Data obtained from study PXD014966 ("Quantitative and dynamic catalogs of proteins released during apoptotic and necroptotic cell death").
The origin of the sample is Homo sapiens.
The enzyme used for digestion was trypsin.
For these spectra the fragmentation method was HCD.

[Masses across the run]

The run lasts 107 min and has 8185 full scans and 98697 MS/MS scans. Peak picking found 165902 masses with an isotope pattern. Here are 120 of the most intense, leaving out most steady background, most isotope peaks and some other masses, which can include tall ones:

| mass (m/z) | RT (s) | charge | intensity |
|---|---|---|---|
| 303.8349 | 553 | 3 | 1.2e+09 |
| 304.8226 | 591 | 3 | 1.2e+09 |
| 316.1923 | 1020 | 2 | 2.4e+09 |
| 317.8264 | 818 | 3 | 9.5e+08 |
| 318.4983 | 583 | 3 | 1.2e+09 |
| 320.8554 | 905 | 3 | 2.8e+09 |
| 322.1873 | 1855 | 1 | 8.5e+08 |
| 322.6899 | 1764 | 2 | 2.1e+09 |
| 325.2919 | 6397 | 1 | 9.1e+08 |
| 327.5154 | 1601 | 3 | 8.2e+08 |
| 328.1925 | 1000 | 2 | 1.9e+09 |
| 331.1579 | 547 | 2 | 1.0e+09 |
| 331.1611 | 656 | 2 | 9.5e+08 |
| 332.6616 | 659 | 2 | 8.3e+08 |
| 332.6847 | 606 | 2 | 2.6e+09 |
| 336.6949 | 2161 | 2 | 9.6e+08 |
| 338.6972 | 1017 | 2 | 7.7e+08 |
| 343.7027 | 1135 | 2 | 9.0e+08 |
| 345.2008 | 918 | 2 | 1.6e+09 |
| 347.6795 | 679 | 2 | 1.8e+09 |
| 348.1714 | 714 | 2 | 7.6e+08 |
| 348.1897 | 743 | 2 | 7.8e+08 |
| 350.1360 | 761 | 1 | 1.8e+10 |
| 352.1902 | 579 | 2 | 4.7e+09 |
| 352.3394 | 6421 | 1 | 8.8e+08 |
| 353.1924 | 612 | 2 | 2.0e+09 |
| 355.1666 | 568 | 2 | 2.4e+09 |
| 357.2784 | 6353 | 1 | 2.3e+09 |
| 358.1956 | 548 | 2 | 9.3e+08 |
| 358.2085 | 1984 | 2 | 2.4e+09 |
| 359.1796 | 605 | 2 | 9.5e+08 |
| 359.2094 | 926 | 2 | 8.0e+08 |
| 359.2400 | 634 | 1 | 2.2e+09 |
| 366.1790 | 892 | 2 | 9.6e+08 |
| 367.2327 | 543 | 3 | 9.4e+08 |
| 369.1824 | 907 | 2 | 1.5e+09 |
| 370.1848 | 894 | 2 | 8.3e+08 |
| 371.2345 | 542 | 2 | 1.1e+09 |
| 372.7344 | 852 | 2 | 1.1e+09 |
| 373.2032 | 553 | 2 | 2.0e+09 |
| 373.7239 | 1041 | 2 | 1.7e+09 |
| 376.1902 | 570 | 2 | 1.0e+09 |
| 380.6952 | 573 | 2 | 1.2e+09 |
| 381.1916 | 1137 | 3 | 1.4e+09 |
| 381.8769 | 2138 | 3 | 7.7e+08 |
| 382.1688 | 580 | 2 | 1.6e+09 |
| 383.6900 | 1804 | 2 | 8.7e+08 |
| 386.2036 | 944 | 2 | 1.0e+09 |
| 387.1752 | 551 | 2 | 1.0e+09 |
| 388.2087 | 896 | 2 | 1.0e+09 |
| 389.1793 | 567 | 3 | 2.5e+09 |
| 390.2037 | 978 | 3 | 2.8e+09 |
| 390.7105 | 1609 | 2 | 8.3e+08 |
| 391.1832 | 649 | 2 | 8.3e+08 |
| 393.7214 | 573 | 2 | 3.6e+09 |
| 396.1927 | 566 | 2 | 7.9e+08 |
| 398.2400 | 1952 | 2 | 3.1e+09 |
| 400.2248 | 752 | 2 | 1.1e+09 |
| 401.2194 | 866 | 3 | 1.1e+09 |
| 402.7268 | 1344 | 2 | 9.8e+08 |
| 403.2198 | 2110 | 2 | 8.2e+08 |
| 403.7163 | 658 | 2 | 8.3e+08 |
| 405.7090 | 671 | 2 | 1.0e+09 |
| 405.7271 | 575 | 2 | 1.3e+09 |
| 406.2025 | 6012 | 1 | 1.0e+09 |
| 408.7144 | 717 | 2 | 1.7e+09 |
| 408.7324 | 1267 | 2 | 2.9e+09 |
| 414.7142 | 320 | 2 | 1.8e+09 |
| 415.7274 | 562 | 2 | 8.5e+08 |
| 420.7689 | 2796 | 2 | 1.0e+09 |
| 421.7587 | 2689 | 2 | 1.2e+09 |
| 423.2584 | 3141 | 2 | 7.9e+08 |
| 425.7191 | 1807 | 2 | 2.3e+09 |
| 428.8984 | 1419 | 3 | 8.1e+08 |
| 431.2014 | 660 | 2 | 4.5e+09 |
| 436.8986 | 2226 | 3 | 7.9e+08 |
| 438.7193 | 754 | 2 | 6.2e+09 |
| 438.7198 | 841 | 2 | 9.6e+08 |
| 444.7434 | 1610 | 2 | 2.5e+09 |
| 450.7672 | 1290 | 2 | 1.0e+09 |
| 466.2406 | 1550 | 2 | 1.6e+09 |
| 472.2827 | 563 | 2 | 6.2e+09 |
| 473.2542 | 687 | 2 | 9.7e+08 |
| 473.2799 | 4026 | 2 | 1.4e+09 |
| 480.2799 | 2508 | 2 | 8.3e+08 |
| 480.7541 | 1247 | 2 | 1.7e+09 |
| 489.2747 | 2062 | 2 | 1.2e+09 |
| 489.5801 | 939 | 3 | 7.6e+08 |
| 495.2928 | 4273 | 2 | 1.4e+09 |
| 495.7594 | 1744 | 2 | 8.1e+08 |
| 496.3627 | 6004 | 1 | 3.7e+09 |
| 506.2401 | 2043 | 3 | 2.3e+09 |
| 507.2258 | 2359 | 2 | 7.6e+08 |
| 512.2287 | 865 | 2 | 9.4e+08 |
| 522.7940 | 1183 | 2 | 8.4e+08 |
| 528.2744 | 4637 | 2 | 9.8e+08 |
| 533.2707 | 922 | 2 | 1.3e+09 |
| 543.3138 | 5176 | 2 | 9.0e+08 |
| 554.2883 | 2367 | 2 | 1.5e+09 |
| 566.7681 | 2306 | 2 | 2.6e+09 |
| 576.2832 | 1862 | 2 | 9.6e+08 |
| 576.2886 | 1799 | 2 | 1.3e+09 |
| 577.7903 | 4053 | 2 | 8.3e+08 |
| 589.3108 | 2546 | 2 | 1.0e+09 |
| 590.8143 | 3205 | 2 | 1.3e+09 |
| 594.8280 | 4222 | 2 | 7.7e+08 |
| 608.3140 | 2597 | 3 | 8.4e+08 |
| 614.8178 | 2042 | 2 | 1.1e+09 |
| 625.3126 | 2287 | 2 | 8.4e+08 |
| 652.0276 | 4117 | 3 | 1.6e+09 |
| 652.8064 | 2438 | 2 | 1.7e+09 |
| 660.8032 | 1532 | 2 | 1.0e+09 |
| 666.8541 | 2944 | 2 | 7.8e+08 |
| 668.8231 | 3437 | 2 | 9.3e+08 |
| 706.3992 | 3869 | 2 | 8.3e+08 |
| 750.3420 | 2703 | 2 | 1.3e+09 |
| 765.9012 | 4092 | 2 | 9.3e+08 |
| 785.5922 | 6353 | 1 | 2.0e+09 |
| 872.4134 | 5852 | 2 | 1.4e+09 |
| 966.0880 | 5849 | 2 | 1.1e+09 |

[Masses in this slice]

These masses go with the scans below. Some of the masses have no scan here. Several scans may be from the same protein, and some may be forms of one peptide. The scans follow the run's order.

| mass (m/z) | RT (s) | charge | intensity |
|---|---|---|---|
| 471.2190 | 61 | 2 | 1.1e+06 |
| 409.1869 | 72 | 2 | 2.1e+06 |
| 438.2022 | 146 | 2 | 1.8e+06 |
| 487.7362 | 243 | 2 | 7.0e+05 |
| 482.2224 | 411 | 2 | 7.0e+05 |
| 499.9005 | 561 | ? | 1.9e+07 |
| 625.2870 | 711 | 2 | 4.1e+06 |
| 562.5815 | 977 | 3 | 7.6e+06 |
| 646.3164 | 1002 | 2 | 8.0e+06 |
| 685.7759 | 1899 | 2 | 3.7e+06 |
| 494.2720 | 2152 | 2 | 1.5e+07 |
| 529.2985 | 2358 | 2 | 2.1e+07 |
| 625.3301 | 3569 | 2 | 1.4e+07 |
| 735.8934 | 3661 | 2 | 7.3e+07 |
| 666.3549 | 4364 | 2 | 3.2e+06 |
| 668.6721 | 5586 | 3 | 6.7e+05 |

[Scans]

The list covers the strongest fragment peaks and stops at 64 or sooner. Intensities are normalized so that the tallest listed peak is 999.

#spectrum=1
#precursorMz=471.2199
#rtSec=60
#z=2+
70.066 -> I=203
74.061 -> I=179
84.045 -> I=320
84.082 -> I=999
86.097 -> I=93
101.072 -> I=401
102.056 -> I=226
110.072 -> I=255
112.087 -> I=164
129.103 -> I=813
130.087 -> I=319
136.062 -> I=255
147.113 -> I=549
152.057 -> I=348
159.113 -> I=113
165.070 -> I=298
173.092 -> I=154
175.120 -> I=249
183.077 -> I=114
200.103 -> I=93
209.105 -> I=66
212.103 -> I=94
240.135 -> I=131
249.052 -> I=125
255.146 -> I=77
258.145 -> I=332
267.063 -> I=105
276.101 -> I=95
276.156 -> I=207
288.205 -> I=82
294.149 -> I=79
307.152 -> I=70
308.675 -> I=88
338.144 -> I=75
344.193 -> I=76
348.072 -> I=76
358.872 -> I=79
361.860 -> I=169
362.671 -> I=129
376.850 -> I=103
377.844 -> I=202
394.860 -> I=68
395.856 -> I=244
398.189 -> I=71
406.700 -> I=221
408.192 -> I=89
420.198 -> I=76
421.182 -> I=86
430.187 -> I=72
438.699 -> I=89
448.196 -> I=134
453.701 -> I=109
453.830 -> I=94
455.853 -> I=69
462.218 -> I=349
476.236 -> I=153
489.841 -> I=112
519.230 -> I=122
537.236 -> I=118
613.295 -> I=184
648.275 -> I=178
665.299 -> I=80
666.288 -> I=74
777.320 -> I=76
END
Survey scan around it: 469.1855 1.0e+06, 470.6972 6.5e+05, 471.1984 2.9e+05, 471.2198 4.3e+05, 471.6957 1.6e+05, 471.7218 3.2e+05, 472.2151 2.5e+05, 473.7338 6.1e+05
ID: EAQHAEEK
Probability: 0.99
Source protein: Protein bicaudal D homolog 2 (BICD2, Q8TD16)
Explained peaks: y1+ (147.113), y2+ (276.156), y4+ (476.236), y5+ (613.295), y5++ (307.152), y7++ (406.700), b6+ (666.288), y1-H2O+ (129.103), y1-NH3+ (130.087), y2-H2O+ (258.145), y6-NH3++ (362.671), y7-NH3++ (398.189), b2-H2O+ (183.077), b4-H2O+ (448.196), b5-H2O+ (519.230), b6-H2O+ (648.275), b7-H2O+ (777.320), a1+ (102.056), a2+ (173.092), prec-H2O++ (462.218), HAE internal (338.144), E-H2O immonium (84.045), K-NH3 immonium (84.082), Q immonium (101.072), H immonium (110.072)

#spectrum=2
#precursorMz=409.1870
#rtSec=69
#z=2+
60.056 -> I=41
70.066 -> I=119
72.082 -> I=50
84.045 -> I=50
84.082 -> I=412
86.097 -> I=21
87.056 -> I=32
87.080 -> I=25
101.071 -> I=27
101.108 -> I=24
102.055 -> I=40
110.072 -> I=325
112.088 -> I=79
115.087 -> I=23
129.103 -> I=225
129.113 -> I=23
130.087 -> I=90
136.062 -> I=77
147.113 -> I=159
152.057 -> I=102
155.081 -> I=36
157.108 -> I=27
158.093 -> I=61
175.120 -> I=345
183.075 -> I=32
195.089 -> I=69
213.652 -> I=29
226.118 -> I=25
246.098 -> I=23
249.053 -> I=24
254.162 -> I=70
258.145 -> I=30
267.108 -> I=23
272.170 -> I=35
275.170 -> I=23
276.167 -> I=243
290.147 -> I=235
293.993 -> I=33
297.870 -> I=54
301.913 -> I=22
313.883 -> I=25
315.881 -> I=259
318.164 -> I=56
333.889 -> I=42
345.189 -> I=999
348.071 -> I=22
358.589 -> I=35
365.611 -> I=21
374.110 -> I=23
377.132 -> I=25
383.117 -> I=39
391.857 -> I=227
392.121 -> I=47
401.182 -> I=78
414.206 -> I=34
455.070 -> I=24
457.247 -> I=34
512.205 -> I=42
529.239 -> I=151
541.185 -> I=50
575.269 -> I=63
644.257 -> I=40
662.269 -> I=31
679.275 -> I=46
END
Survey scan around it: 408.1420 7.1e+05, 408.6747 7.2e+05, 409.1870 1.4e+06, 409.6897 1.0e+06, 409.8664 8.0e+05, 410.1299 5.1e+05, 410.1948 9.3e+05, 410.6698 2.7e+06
ID: no confident match

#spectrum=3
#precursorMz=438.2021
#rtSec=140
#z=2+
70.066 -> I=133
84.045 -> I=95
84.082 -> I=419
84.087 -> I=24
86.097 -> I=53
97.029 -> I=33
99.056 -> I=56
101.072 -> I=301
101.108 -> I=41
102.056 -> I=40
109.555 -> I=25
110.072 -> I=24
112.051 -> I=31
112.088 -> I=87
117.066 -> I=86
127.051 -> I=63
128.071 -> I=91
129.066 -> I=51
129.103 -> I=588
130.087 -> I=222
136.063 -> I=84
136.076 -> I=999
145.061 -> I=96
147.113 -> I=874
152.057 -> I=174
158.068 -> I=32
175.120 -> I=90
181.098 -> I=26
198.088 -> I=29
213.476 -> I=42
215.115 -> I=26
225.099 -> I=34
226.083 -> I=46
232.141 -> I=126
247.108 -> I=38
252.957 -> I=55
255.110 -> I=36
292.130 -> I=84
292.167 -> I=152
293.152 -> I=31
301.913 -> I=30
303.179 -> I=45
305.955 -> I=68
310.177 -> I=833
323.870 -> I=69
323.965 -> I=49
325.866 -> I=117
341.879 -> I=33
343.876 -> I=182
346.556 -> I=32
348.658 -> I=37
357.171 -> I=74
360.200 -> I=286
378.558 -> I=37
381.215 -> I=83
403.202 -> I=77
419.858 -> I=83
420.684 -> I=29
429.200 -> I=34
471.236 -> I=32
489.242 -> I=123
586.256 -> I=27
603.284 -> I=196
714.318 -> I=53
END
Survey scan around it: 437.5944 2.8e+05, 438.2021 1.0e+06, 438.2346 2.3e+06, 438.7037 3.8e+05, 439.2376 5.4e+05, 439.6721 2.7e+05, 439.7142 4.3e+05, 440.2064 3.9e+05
ID: GSQNEGAGR
Probability: 0.99
Source protein: Apolipoprotein B receptor (APOBR, Q0VD83)
Explained peaks: y1+ (175.120), y2+ (232.141), y3+ (303.179), y4+ (360.200), y5+ (489.242), y6+ (603.284), b2+ (145.061), y2-NH3+ (215.115), y5-H2O+ (471.236), y6-NH3+ (586.256), y7-NH3+ (714.318), y7-H2O++ (357.171), b2-H2O+ (127.051), b3-H2O+ (255.110), a2+ (117.066), prec-H2O++ (429.200), E-H2O immonium (84.045), Q immonium (101.072), E immonium (102.056), R-NH3 immonium (112.088)

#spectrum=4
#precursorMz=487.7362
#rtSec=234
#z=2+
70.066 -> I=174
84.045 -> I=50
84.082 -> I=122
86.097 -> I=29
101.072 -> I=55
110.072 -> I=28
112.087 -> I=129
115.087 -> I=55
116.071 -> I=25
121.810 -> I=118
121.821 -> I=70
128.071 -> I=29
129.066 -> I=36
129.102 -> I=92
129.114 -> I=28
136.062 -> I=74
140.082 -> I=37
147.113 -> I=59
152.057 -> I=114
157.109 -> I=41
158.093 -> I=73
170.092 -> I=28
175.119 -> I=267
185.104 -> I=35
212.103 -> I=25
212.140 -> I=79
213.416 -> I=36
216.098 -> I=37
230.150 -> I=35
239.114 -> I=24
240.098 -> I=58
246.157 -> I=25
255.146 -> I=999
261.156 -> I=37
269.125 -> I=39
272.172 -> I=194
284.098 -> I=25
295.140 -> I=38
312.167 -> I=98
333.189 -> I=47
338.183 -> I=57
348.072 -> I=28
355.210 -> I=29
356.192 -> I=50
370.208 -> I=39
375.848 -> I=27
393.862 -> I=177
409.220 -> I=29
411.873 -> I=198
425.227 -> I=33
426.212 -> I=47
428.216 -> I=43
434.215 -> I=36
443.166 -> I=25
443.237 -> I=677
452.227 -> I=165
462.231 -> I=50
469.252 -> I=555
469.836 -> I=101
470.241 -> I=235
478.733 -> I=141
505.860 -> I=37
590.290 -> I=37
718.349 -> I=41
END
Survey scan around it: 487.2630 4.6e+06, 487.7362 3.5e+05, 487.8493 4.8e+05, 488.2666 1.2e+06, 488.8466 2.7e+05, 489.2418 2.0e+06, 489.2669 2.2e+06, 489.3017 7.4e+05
ID: QQQQESAR
Probability: 0.90
Source protein: Pre-mRNA-splicing regulator WTAP (WTAP, Q15007)
Explained peaks: y1+ (175.119), y2+ (246.157), y3+ (333.189), y4+ (462.231), y5+ (590.290), y6+ (718.349), y1-H2O+ (157.109), y1-NH3+ (158.093), b2-H2O+ (239.114), b2-NH3+ (240.098), a1+ (101.072), prec-H2O++ (478.733), E-H2O immonium (84.045), R-NH3 immonium (112.087), R immonium (129.114)

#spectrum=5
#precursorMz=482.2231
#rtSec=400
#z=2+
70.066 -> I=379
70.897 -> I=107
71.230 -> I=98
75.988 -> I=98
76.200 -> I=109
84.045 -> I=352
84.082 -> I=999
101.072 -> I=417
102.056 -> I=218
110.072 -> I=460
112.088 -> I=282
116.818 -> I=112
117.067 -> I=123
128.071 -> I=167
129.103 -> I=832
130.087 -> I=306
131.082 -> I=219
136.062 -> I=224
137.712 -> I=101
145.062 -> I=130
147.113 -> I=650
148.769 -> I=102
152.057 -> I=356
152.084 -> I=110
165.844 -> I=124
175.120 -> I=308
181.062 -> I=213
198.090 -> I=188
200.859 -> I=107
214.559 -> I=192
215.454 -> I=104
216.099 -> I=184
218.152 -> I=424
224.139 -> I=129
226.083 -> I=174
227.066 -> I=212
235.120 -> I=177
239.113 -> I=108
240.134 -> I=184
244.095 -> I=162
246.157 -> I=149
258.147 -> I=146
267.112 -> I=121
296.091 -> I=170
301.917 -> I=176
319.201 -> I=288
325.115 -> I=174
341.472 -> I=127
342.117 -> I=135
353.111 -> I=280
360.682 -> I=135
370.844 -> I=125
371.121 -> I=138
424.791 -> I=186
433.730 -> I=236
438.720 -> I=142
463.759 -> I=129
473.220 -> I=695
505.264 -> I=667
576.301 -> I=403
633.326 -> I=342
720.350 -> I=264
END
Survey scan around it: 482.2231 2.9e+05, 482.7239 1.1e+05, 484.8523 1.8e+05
ID: QDSGAGETAK
Probability: 0.99
Source protein: Apolipoprotein B receptor (APOBR, Q0VD83)
Explained peaks: y1+ (147.113), y2+ (218.152), y3+ (319.201), y5+ (505.264), y6+ (576.301), y7+ (633.326), y8+ (720.350), y8++ (360.682), b2+ (244.095), y1-H2O+ (129.103), y1-NH3+ (130.087), b2-H2O+ (226.083), b2-NH3+ (227.066), b4-NH3+ (371.121), a1+ (101.072), a2+ (216.099), prec-H2O++ (473.220), E-H2O immonium (84.045), K-NH3 immonium (84.082), E immonium (102.056)

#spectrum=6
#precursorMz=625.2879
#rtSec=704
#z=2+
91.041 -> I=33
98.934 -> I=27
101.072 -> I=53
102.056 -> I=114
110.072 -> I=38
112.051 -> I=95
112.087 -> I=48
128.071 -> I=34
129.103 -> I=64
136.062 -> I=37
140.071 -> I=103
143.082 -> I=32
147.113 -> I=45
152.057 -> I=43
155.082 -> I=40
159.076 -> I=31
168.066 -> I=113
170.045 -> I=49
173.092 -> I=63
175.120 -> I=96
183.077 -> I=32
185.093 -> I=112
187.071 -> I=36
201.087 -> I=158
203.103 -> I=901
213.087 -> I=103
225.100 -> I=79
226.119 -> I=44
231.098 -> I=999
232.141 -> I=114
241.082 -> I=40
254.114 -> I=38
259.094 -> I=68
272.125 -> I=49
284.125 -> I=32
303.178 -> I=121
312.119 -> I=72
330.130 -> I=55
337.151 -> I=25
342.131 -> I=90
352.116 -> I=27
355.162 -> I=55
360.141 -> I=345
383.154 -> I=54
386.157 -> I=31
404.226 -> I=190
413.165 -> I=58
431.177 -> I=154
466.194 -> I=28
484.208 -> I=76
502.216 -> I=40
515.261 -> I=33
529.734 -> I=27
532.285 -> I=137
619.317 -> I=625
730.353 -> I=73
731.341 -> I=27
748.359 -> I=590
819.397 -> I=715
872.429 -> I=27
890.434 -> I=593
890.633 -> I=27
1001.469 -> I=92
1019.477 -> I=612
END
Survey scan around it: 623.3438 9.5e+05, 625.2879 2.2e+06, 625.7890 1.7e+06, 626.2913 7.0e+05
ID: TEEAAESQTAGR
Probability: 0.99
Source protein: Apolipoprotein B receptor (APOBR, Q0VD83)
Explained peaks: y1+ (175.120), y2+ (232.141), y3+ (303.178), y4+ (404.226), y5+ (532.285), y6+ (619.317), y7+ (748.359), y8+ (819.397), y9+ (890.434), y10+ (1019.477), b2+ (231.098), b3+ (360.141), b4+ (431.177), b5+ (502.216), y5-NH3+ (515.261), y7-H2O+ (730.353), y9-H2O+ (872.429), y10-H2O+ (1001.469), b2-H2O+ (213.087), b3-H2O+ (342.131), b4-H2O+ (413.165), b5-H2O+ (484.208), a2+ (203.103), AA internal (143.082), TA-H2O internal (155.082), TA internal (173.092), EA-H2O internal (183.077), EA internal (201.087), EE-H2O internal (241.082), EAA-H2O internal (254.114), EE internal (259.094), EAA internal (272.125), EEA-H2O internal (312.119), EEA internal (330.130), Q immonium (101.072), E immonium (102.056), R-NH3 immonium (112.087)

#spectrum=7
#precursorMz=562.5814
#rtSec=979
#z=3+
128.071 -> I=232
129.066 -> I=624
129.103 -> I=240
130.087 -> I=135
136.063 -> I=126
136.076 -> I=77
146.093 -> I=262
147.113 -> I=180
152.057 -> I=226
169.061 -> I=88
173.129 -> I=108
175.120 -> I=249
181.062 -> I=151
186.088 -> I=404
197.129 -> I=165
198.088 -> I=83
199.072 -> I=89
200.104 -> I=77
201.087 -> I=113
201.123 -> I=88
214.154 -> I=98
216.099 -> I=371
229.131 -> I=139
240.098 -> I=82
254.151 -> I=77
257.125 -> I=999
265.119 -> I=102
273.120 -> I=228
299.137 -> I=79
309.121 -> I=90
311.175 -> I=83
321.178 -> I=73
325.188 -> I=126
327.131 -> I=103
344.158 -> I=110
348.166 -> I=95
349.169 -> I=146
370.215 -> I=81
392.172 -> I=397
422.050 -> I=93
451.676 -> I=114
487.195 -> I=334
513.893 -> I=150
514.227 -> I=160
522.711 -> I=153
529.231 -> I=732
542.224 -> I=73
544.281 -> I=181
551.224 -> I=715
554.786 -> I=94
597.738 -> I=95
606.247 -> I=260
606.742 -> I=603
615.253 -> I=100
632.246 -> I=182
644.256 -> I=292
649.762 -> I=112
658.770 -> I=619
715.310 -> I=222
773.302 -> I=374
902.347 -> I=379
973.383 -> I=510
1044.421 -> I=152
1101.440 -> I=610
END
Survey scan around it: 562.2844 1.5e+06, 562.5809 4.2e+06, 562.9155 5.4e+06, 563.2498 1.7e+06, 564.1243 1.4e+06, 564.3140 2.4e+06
ID: AGQLSQGAAEEDHGC[+57.0215]R
Probability: 0.99
Source protein: C-type mannose receptor 2 (MRC2, Q9UBG0)
Explained peaks: y1+ (175.120), y3+ (392.172), y4+ (529.231), y4++ (265.119), y5+ (644.256), y6+ (773.302), y7+ (902.347), y7++ (451.676), y8+ (973.383), y8++ (487.195), y9+ (1044.421), y9++ (522.711), y10+ (1101.440), y10++ (551.224), y11++ (615.253), y12++ (658.770), y13++ (715.310), b2+ (129.066), b3+ (257.125), y10-H2O++ (542.224), y11-H2O++ (606.247), y11-NH3++ (606.742), y12-H2O++ (649.762), b3-NH3+ (240.098), a3+ (229.131), LS-CO internal (173.129), GQ internal (186.088), SQ-H2O internal (198.088), GAA internal (200.104), AE internal (201.087), LS internal (201.123), SQ internal (216.099), SQG internal (273.120), SQGA internal (344.158)

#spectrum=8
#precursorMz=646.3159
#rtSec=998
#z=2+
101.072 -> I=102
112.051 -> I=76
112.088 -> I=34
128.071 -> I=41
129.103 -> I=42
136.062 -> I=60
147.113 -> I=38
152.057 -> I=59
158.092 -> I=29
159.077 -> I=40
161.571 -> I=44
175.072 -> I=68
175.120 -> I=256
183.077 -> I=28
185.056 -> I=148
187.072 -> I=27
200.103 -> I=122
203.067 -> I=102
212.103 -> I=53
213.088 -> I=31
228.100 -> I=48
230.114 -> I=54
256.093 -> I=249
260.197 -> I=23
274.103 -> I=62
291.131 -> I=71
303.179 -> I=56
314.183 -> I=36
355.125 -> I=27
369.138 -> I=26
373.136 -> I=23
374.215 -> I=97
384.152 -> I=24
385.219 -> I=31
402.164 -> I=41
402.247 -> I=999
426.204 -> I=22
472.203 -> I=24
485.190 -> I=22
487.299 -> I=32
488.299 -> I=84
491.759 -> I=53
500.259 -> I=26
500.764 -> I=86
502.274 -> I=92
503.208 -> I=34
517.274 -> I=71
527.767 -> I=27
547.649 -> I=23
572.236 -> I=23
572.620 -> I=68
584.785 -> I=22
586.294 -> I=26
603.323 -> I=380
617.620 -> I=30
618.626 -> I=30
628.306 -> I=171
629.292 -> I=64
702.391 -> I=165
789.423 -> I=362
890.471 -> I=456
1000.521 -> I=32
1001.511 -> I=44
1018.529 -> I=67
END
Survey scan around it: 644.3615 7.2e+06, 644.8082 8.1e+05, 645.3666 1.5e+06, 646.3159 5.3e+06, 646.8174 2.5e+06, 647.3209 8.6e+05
ID: DSAQTSVTQAQR
Probability: 0.99
Source protein: Nuclear mitotic apparatus protein 1 (NUMA1, Q14980)
Explained peaks: y1+ (175.120), y2+ (303.179), y3+ (374.215), y4+ (502.274), y5+ (603.323), y6+ (702.391), y7+ (789.423), y8+ (890.471), y9+ (1018.529), b2+ (203.067), b3+ (274.103), b4+ (402.164), b5+ (503.208), y1-NH3+ (158.092), y5-NH3+ (586.294), y9-H2O+ (1000.521), y9-NH3+ (1001.511), y9-H2O++ (500.764), b2-H2O+ (185.056), b3-H2O+ (256.093), b4-H2O+ (384.152), b6-H2O+ (572.236), a2+ (175.072), SA internal (159.077), AQ internal (200.103), QT-H2O internal (212.103), QT internal (230.114), Q immonium (101.072), R-NH3 immonium (112.088)

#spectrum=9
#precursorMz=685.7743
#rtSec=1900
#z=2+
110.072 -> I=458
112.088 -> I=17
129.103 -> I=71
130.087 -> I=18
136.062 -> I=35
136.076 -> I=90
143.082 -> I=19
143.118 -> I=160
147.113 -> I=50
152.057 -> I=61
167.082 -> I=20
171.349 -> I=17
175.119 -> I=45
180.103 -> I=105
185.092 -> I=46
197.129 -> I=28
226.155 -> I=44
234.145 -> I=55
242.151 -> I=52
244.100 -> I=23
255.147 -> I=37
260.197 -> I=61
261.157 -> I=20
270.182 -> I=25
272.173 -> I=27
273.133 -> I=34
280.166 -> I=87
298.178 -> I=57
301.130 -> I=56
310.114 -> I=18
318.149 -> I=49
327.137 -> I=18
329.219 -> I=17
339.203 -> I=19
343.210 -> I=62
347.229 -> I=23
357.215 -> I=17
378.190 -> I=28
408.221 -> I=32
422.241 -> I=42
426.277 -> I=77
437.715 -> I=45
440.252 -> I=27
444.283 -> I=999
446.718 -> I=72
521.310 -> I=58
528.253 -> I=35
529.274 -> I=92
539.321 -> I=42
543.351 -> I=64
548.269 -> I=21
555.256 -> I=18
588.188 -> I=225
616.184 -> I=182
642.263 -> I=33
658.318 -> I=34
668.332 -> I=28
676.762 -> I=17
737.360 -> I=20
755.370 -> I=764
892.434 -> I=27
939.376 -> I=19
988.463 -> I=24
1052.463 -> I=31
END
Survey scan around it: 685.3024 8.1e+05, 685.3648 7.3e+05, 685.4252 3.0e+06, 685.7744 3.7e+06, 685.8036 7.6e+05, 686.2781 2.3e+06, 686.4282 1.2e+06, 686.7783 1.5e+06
ID: C[+39.9949]GDYHPEGEAPR
Probability: 0.70
Close rivals: something unlisted - 0.30
Source protein: Apolipoprotein B receptor (APOBR, Q0VD83), if the peptide is right
Explained peaks: y1+ (175.119), y2+ (272.173), y3+ (343.210), y5+ (529.274), y6+ (658.318), y7+ (755.370), y7++ (378.190), y8+ (892.434), y8++ (446.718), y9++ (528.253), b5+ (616.184), y2-NH3+ (255.147), y7-H2O+ (737.360), y8-H2O++ (437.715), a5+ (588.188), H immonium (110.072), R-NH3 immonium (112.088), Y immonium (136.076)

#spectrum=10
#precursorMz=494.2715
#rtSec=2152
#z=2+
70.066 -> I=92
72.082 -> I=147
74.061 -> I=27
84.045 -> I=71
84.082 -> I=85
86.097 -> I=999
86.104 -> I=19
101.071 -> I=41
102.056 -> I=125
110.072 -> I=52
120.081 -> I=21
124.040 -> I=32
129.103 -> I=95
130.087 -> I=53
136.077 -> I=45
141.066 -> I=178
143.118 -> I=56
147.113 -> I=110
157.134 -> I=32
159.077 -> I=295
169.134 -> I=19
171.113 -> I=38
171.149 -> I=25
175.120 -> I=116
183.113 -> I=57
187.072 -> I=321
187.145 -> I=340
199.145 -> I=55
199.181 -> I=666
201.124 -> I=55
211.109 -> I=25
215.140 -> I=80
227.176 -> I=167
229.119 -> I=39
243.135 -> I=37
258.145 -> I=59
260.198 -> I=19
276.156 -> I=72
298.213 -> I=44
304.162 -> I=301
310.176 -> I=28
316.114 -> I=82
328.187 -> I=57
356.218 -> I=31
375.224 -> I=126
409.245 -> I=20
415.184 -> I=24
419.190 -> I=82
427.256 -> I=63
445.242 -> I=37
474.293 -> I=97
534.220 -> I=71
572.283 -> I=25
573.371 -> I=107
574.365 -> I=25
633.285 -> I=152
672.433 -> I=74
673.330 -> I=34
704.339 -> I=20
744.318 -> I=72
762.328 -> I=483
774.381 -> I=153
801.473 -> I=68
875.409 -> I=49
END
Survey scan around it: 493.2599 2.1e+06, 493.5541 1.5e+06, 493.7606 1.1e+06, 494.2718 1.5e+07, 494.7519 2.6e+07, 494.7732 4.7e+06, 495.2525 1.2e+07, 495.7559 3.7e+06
ID: GEEVVVVEK
Probability: 0.99
Source protein: Apolipoprotein B receptor (APOBR, Q0VD83)
Explained peaks: y1+ (147.113), y2+ (276.156), y3+ (375.224), y4+ (474.293), y6+ (672.433), y7+ (801.473), b2+ (187.072), b3+ (316.114), b4+ (415.184), y1-H2O+ (129.103), y1-NH3+ (130.087), y2-H2O+ (258.145), a2+ (159.077), VVV internal (298.213), EVV-H2O internal (310.176), EVV internal (328.187), EVVV internal (427.256), V immonium (72.082), E-H2O immonium (84.045), K-NH3 immonium (84.082), E immonium (102.056)

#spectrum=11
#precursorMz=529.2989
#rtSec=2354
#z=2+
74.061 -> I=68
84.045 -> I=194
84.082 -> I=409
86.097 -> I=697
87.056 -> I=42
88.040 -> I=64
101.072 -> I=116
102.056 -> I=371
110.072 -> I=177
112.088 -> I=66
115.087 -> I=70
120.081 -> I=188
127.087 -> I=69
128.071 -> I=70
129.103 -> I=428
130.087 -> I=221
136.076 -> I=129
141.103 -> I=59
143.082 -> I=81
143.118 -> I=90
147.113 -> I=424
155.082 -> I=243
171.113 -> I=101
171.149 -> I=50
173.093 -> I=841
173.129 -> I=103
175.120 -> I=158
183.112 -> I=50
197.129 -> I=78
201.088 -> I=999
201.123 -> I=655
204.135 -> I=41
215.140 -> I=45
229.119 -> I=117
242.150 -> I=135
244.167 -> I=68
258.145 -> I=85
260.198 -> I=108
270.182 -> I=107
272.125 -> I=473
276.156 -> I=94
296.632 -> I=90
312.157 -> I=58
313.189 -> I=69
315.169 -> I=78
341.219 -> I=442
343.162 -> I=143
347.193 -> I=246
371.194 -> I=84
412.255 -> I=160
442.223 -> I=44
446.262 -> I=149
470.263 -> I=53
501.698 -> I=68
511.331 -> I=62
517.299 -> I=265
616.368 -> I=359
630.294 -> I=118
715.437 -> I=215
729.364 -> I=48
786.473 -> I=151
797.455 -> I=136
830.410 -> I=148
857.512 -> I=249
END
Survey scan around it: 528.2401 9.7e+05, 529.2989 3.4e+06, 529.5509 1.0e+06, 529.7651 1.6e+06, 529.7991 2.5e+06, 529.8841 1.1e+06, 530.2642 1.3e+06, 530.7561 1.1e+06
ID: AEAAVVAVAEK
Probability: 0.99
Source protein: Selenoprotein H (SELENOH, Q8IZQ5)
Explained peaks: y1+ (147.113), y2+ (276.156), y3+ (347.193), y4+ (446.262), y5+ (517.299), y6+ (616.368), y7+ (715.437), y8+ (786.473), y9+ (857.512), b2+ (201.088), b3+ (272.125), b4+ (343.162), y1-H2O+ (129.103), y1-NH3+ (130.087), y2-H2O+ (258.145), a2+ (173.093), a4+ (315.169), AA-CO internal (115.087), AA internal (143.082), AV-CO internal (143.118), AV internal (171.113), AAV internal (242.150), AVV internal (270.182), AAVV internal (341.219), EAAV internal (371.194), E-H2O immonium (84.045), K-NH3 immonium (84.082), E immonium (102.056)

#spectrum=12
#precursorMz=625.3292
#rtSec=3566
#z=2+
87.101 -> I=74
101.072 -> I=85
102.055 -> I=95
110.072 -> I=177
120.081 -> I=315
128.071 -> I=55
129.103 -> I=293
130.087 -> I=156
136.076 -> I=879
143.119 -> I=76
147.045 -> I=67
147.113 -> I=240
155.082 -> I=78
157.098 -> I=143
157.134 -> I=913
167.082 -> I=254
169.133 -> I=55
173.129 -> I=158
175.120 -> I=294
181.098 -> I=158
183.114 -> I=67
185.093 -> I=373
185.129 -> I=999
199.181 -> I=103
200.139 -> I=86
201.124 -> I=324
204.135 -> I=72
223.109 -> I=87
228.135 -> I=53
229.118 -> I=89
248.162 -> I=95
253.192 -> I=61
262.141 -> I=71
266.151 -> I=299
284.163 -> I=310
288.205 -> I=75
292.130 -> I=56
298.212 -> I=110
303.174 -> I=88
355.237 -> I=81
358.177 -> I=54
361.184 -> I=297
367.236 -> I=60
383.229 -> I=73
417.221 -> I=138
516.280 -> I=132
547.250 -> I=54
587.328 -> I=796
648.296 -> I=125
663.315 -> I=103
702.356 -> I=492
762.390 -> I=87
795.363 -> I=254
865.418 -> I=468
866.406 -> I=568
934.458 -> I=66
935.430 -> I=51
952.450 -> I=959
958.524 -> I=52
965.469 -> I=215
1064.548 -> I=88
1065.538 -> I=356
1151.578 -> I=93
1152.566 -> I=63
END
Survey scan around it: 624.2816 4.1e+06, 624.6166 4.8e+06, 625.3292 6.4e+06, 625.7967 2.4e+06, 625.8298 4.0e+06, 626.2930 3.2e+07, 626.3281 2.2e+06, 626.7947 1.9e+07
ID: ALLSYDGLNQR
Probability: 0.99
Source protein: Mammalian ependymin-related protein 1 (EPDR1, Q9UM22)
Explained peaks: y1+ (175.120), y2+ (303.174), y3+ (417.221), y5+ (587.328), y6+ (702.356), y7+ (865.418), y8+ (952.450), y9+ (1065.538), b2+ (185.129), b3+ (298.212), y8-NH3+ (935.430), b4-H2O+ (367.236), a2+ (157.134), LS-CO internal (173.129), LS-H2O internal (183.114), LN-CO internal (200.139), LS internal (201.124), LN internal (228.135), Q immonium (101.072), Y immonium (136.076)

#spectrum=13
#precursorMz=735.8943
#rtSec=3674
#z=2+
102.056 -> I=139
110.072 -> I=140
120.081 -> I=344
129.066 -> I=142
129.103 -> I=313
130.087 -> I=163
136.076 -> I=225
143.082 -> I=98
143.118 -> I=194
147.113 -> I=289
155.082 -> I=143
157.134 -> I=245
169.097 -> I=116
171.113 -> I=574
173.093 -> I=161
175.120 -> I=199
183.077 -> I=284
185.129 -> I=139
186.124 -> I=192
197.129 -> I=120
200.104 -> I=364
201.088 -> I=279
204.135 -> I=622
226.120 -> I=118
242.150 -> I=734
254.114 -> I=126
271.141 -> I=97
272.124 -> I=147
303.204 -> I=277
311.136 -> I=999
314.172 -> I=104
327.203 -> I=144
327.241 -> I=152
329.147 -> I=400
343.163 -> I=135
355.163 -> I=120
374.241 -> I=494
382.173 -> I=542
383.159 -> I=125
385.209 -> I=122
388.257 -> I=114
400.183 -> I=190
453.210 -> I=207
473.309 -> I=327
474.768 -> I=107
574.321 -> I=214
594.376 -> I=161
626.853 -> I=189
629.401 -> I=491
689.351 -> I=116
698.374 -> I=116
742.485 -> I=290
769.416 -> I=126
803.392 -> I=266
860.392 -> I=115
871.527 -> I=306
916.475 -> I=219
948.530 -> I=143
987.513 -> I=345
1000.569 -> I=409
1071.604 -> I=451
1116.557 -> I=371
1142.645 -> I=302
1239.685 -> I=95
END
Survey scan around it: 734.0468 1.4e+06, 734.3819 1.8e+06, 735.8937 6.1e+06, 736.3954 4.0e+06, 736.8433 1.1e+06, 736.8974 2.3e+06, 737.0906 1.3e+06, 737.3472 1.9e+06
ID: EAQAAEELGVVAVGK
Probability: 0.99
Source protein: Apolipoprotein B receptor (APOBR, Q0VD83)
Explained peaks: y1+ (147.113), y2+ (204.135), y3+ (303.204), y4+ (374.241), y5+ (473.309), y7+ (629.401), y8+ (742.485), y9+ (871.527), y10+ (1000.569), y11+ (1071.604), y12+ (1142.645), b2+ (201.088), b3+ (329.147), b4+ (400.183), y1-H2O+ (129.103), y1-NH3+ (130.087), y2-H2O+ (186.124), y13-H2O++ (626.853), b2-H2O+ (183.077), b3-H2O+ (311.136), b4-H2O+ (382.173), b4-NH3+ (383.159), b5-H2O+ (453.210), a1+ (102.056), a2+ (173.093), AA internal (143.082), AQ internal (200.104), AAE-H2O internal (254.114), AQA internal (271.141), AAE internal (272.124), GVVA internal (327.203)
Another precursor seems to contribute: VAAIEALNDGELQK (2+, m/z 735.89): b2+ (171.113), b3+ (242.150), y3+ (388.257), y5+ (574.321), y6+ (689.351), y7+ (803.392), y8+ (916.475), y9+ (987.513), y10+ (1116.557)

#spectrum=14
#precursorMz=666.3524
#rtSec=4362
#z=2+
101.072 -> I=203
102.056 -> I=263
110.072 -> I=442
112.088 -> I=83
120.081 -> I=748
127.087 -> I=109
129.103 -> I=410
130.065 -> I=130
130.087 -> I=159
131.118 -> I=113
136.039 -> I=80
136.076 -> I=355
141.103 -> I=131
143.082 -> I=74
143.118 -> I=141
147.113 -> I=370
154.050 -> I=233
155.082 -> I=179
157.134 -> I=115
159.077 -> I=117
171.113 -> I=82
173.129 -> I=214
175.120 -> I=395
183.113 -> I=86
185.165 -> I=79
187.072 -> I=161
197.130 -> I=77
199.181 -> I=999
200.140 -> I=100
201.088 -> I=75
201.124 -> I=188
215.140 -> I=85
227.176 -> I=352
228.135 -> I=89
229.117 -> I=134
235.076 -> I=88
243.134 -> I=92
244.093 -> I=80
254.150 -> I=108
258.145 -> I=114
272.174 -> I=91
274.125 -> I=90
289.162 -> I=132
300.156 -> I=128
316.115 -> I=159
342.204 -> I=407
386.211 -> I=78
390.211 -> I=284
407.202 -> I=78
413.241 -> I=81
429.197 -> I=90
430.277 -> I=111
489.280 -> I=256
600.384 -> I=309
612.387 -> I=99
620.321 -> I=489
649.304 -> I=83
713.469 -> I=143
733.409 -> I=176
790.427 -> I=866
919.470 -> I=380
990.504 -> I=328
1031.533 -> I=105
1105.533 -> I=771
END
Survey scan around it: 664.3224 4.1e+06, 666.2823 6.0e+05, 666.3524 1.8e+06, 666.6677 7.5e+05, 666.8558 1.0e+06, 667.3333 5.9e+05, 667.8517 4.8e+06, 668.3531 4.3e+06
ID: LLDAEGLMVTGGR
Probability: 0.99
Source protein: Apolipoprotein B receptor (APOBR, Q0VD83)
Explained peaks: y1+ (175.120), y3+ (289.162), y4+ (390.211), y5+ (489.280), y6+ (620.321), y7+ (733.409), y8+ (790.427), y9+ (919.470), y10+ (990.504), y11+ (1105.533), b2+ (227.176), b3+ (342.204), b4+ (413.241), a2+ (199.181), GL-CO internal (143.118), TG internal (159.077), GL internal (171.113), VT-CO internal (173.129), VT-H2O internal (183.113), DA internal (187.072), AE internal (201.088), VT internal (201.124), LD internal (229.117), VTG internal (258.145), LDA internal (300.156), DAE internal (316.115), LDAE internal (429.197), E immonium (102.056), R-NH3 immonium (112.088)

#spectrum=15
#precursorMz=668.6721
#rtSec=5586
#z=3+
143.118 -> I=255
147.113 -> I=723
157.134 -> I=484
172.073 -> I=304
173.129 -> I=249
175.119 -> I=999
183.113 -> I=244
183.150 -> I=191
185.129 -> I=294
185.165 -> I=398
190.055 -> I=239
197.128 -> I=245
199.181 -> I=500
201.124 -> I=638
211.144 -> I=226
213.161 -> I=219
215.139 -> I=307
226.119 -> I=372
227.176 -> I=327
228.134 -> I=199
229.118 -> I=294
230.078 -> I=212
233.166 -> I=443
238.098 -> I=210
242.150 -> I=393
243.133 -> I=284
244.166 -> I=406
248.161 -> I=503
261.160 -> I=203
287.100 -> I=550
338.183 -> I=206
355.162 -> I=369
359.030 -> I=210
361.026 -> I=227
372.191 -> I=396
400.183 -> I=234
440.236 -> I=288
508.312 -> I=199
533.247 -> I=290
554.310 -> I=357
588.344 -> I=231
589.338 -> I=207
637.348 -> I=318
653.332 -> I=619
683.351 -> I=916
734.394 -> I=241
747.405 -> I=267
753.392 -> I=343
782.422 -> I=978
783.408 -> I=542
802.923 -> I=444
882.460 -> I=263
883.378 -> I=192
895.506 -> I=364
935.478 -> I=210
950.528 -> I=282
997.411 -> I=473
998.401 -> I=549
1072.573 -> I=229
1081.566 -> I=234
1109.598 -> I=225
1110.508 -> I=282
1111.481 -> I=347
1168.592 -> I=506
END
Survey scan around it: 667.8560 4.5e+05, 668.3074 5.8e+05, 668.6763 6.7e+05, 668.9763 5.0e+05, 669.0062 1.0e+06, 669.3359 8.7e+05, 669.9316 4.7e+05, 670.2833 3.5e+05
ID: GGGDLVSIHSMAELEFITK
Probability: 0.99
Source protein: C-type mannose receptor 2 (MRC2, Q9UBG0)
Explained peaks: y1+ (147.113), y2+ (248.161), y4+ (508.312), y8+ (950.528), y9+ (1081.566), y10+ (1168.592), y11++ (653.332), y13++ (753.392), y14++ (802.923), b3+ (172.073), b4+ (287.100), b5+ (400.183), a5+ (372.191), GGD internal (230.078), SIH internal (338.183)

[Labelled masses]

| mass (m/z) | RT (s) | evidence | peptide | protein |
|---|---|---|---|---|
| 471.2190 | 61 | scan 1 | EAQHAEEK | BICD2 |
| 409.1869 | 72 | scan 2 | unknown | - |
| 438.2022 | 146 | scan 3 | GSQNEGAGR | APOBR |
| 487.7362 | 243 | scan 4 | QQQQESAR | WTAP |
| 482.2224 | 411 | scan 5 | QDSGAGETAK | APOBR |
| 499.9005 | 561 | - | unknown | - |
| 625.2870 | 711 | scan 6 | TEEAAESQTAGR | APOBR |
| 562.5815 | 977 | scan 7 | AGQLSQGAAEEDHGC[+57.0215]R | MRC2 |
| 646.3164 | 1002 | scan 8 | DSAQTSVTQAQR | NUMA1 |
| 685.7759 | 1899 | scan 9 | C[+39.9949]GDYHPEGEAPR (uncertain) | APOBR, if the peptide is right |
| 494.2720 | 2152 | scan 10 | GEEVVVVEK | APOBR |
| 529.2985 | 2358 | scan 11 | AEAAVVAVAEK | SELENOH |
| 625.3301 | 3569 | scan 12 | ALLSYDGLNQR | EPDR1 |
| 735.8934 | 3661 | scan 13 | EAQAAEELGVVAVGK | APOBR |
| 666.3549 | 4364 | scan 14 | LLDAEGLMVTGGR | APOBR |
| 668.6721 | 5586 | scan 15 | GGGDLVSIHSMAELEFITK | MRC2 |

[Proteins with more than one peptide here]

- Scans 3, 5, 6, 10, 13 and 14: 6 peptides of Apolipoprotein B receptor (APOBR, Q0VD83). These scans cover residues 40-54, 72-80, 116-125, 247-255, 436-447 and 916-928 of its 1097 residues. Scan 9 may belong here too.
- Scans 7 and 15: 2 peptides of C-type mannose receptor 2 (MRC2, Q9UBG0). These scans cover residues 413-431 and 507-522 of its 1479 residues.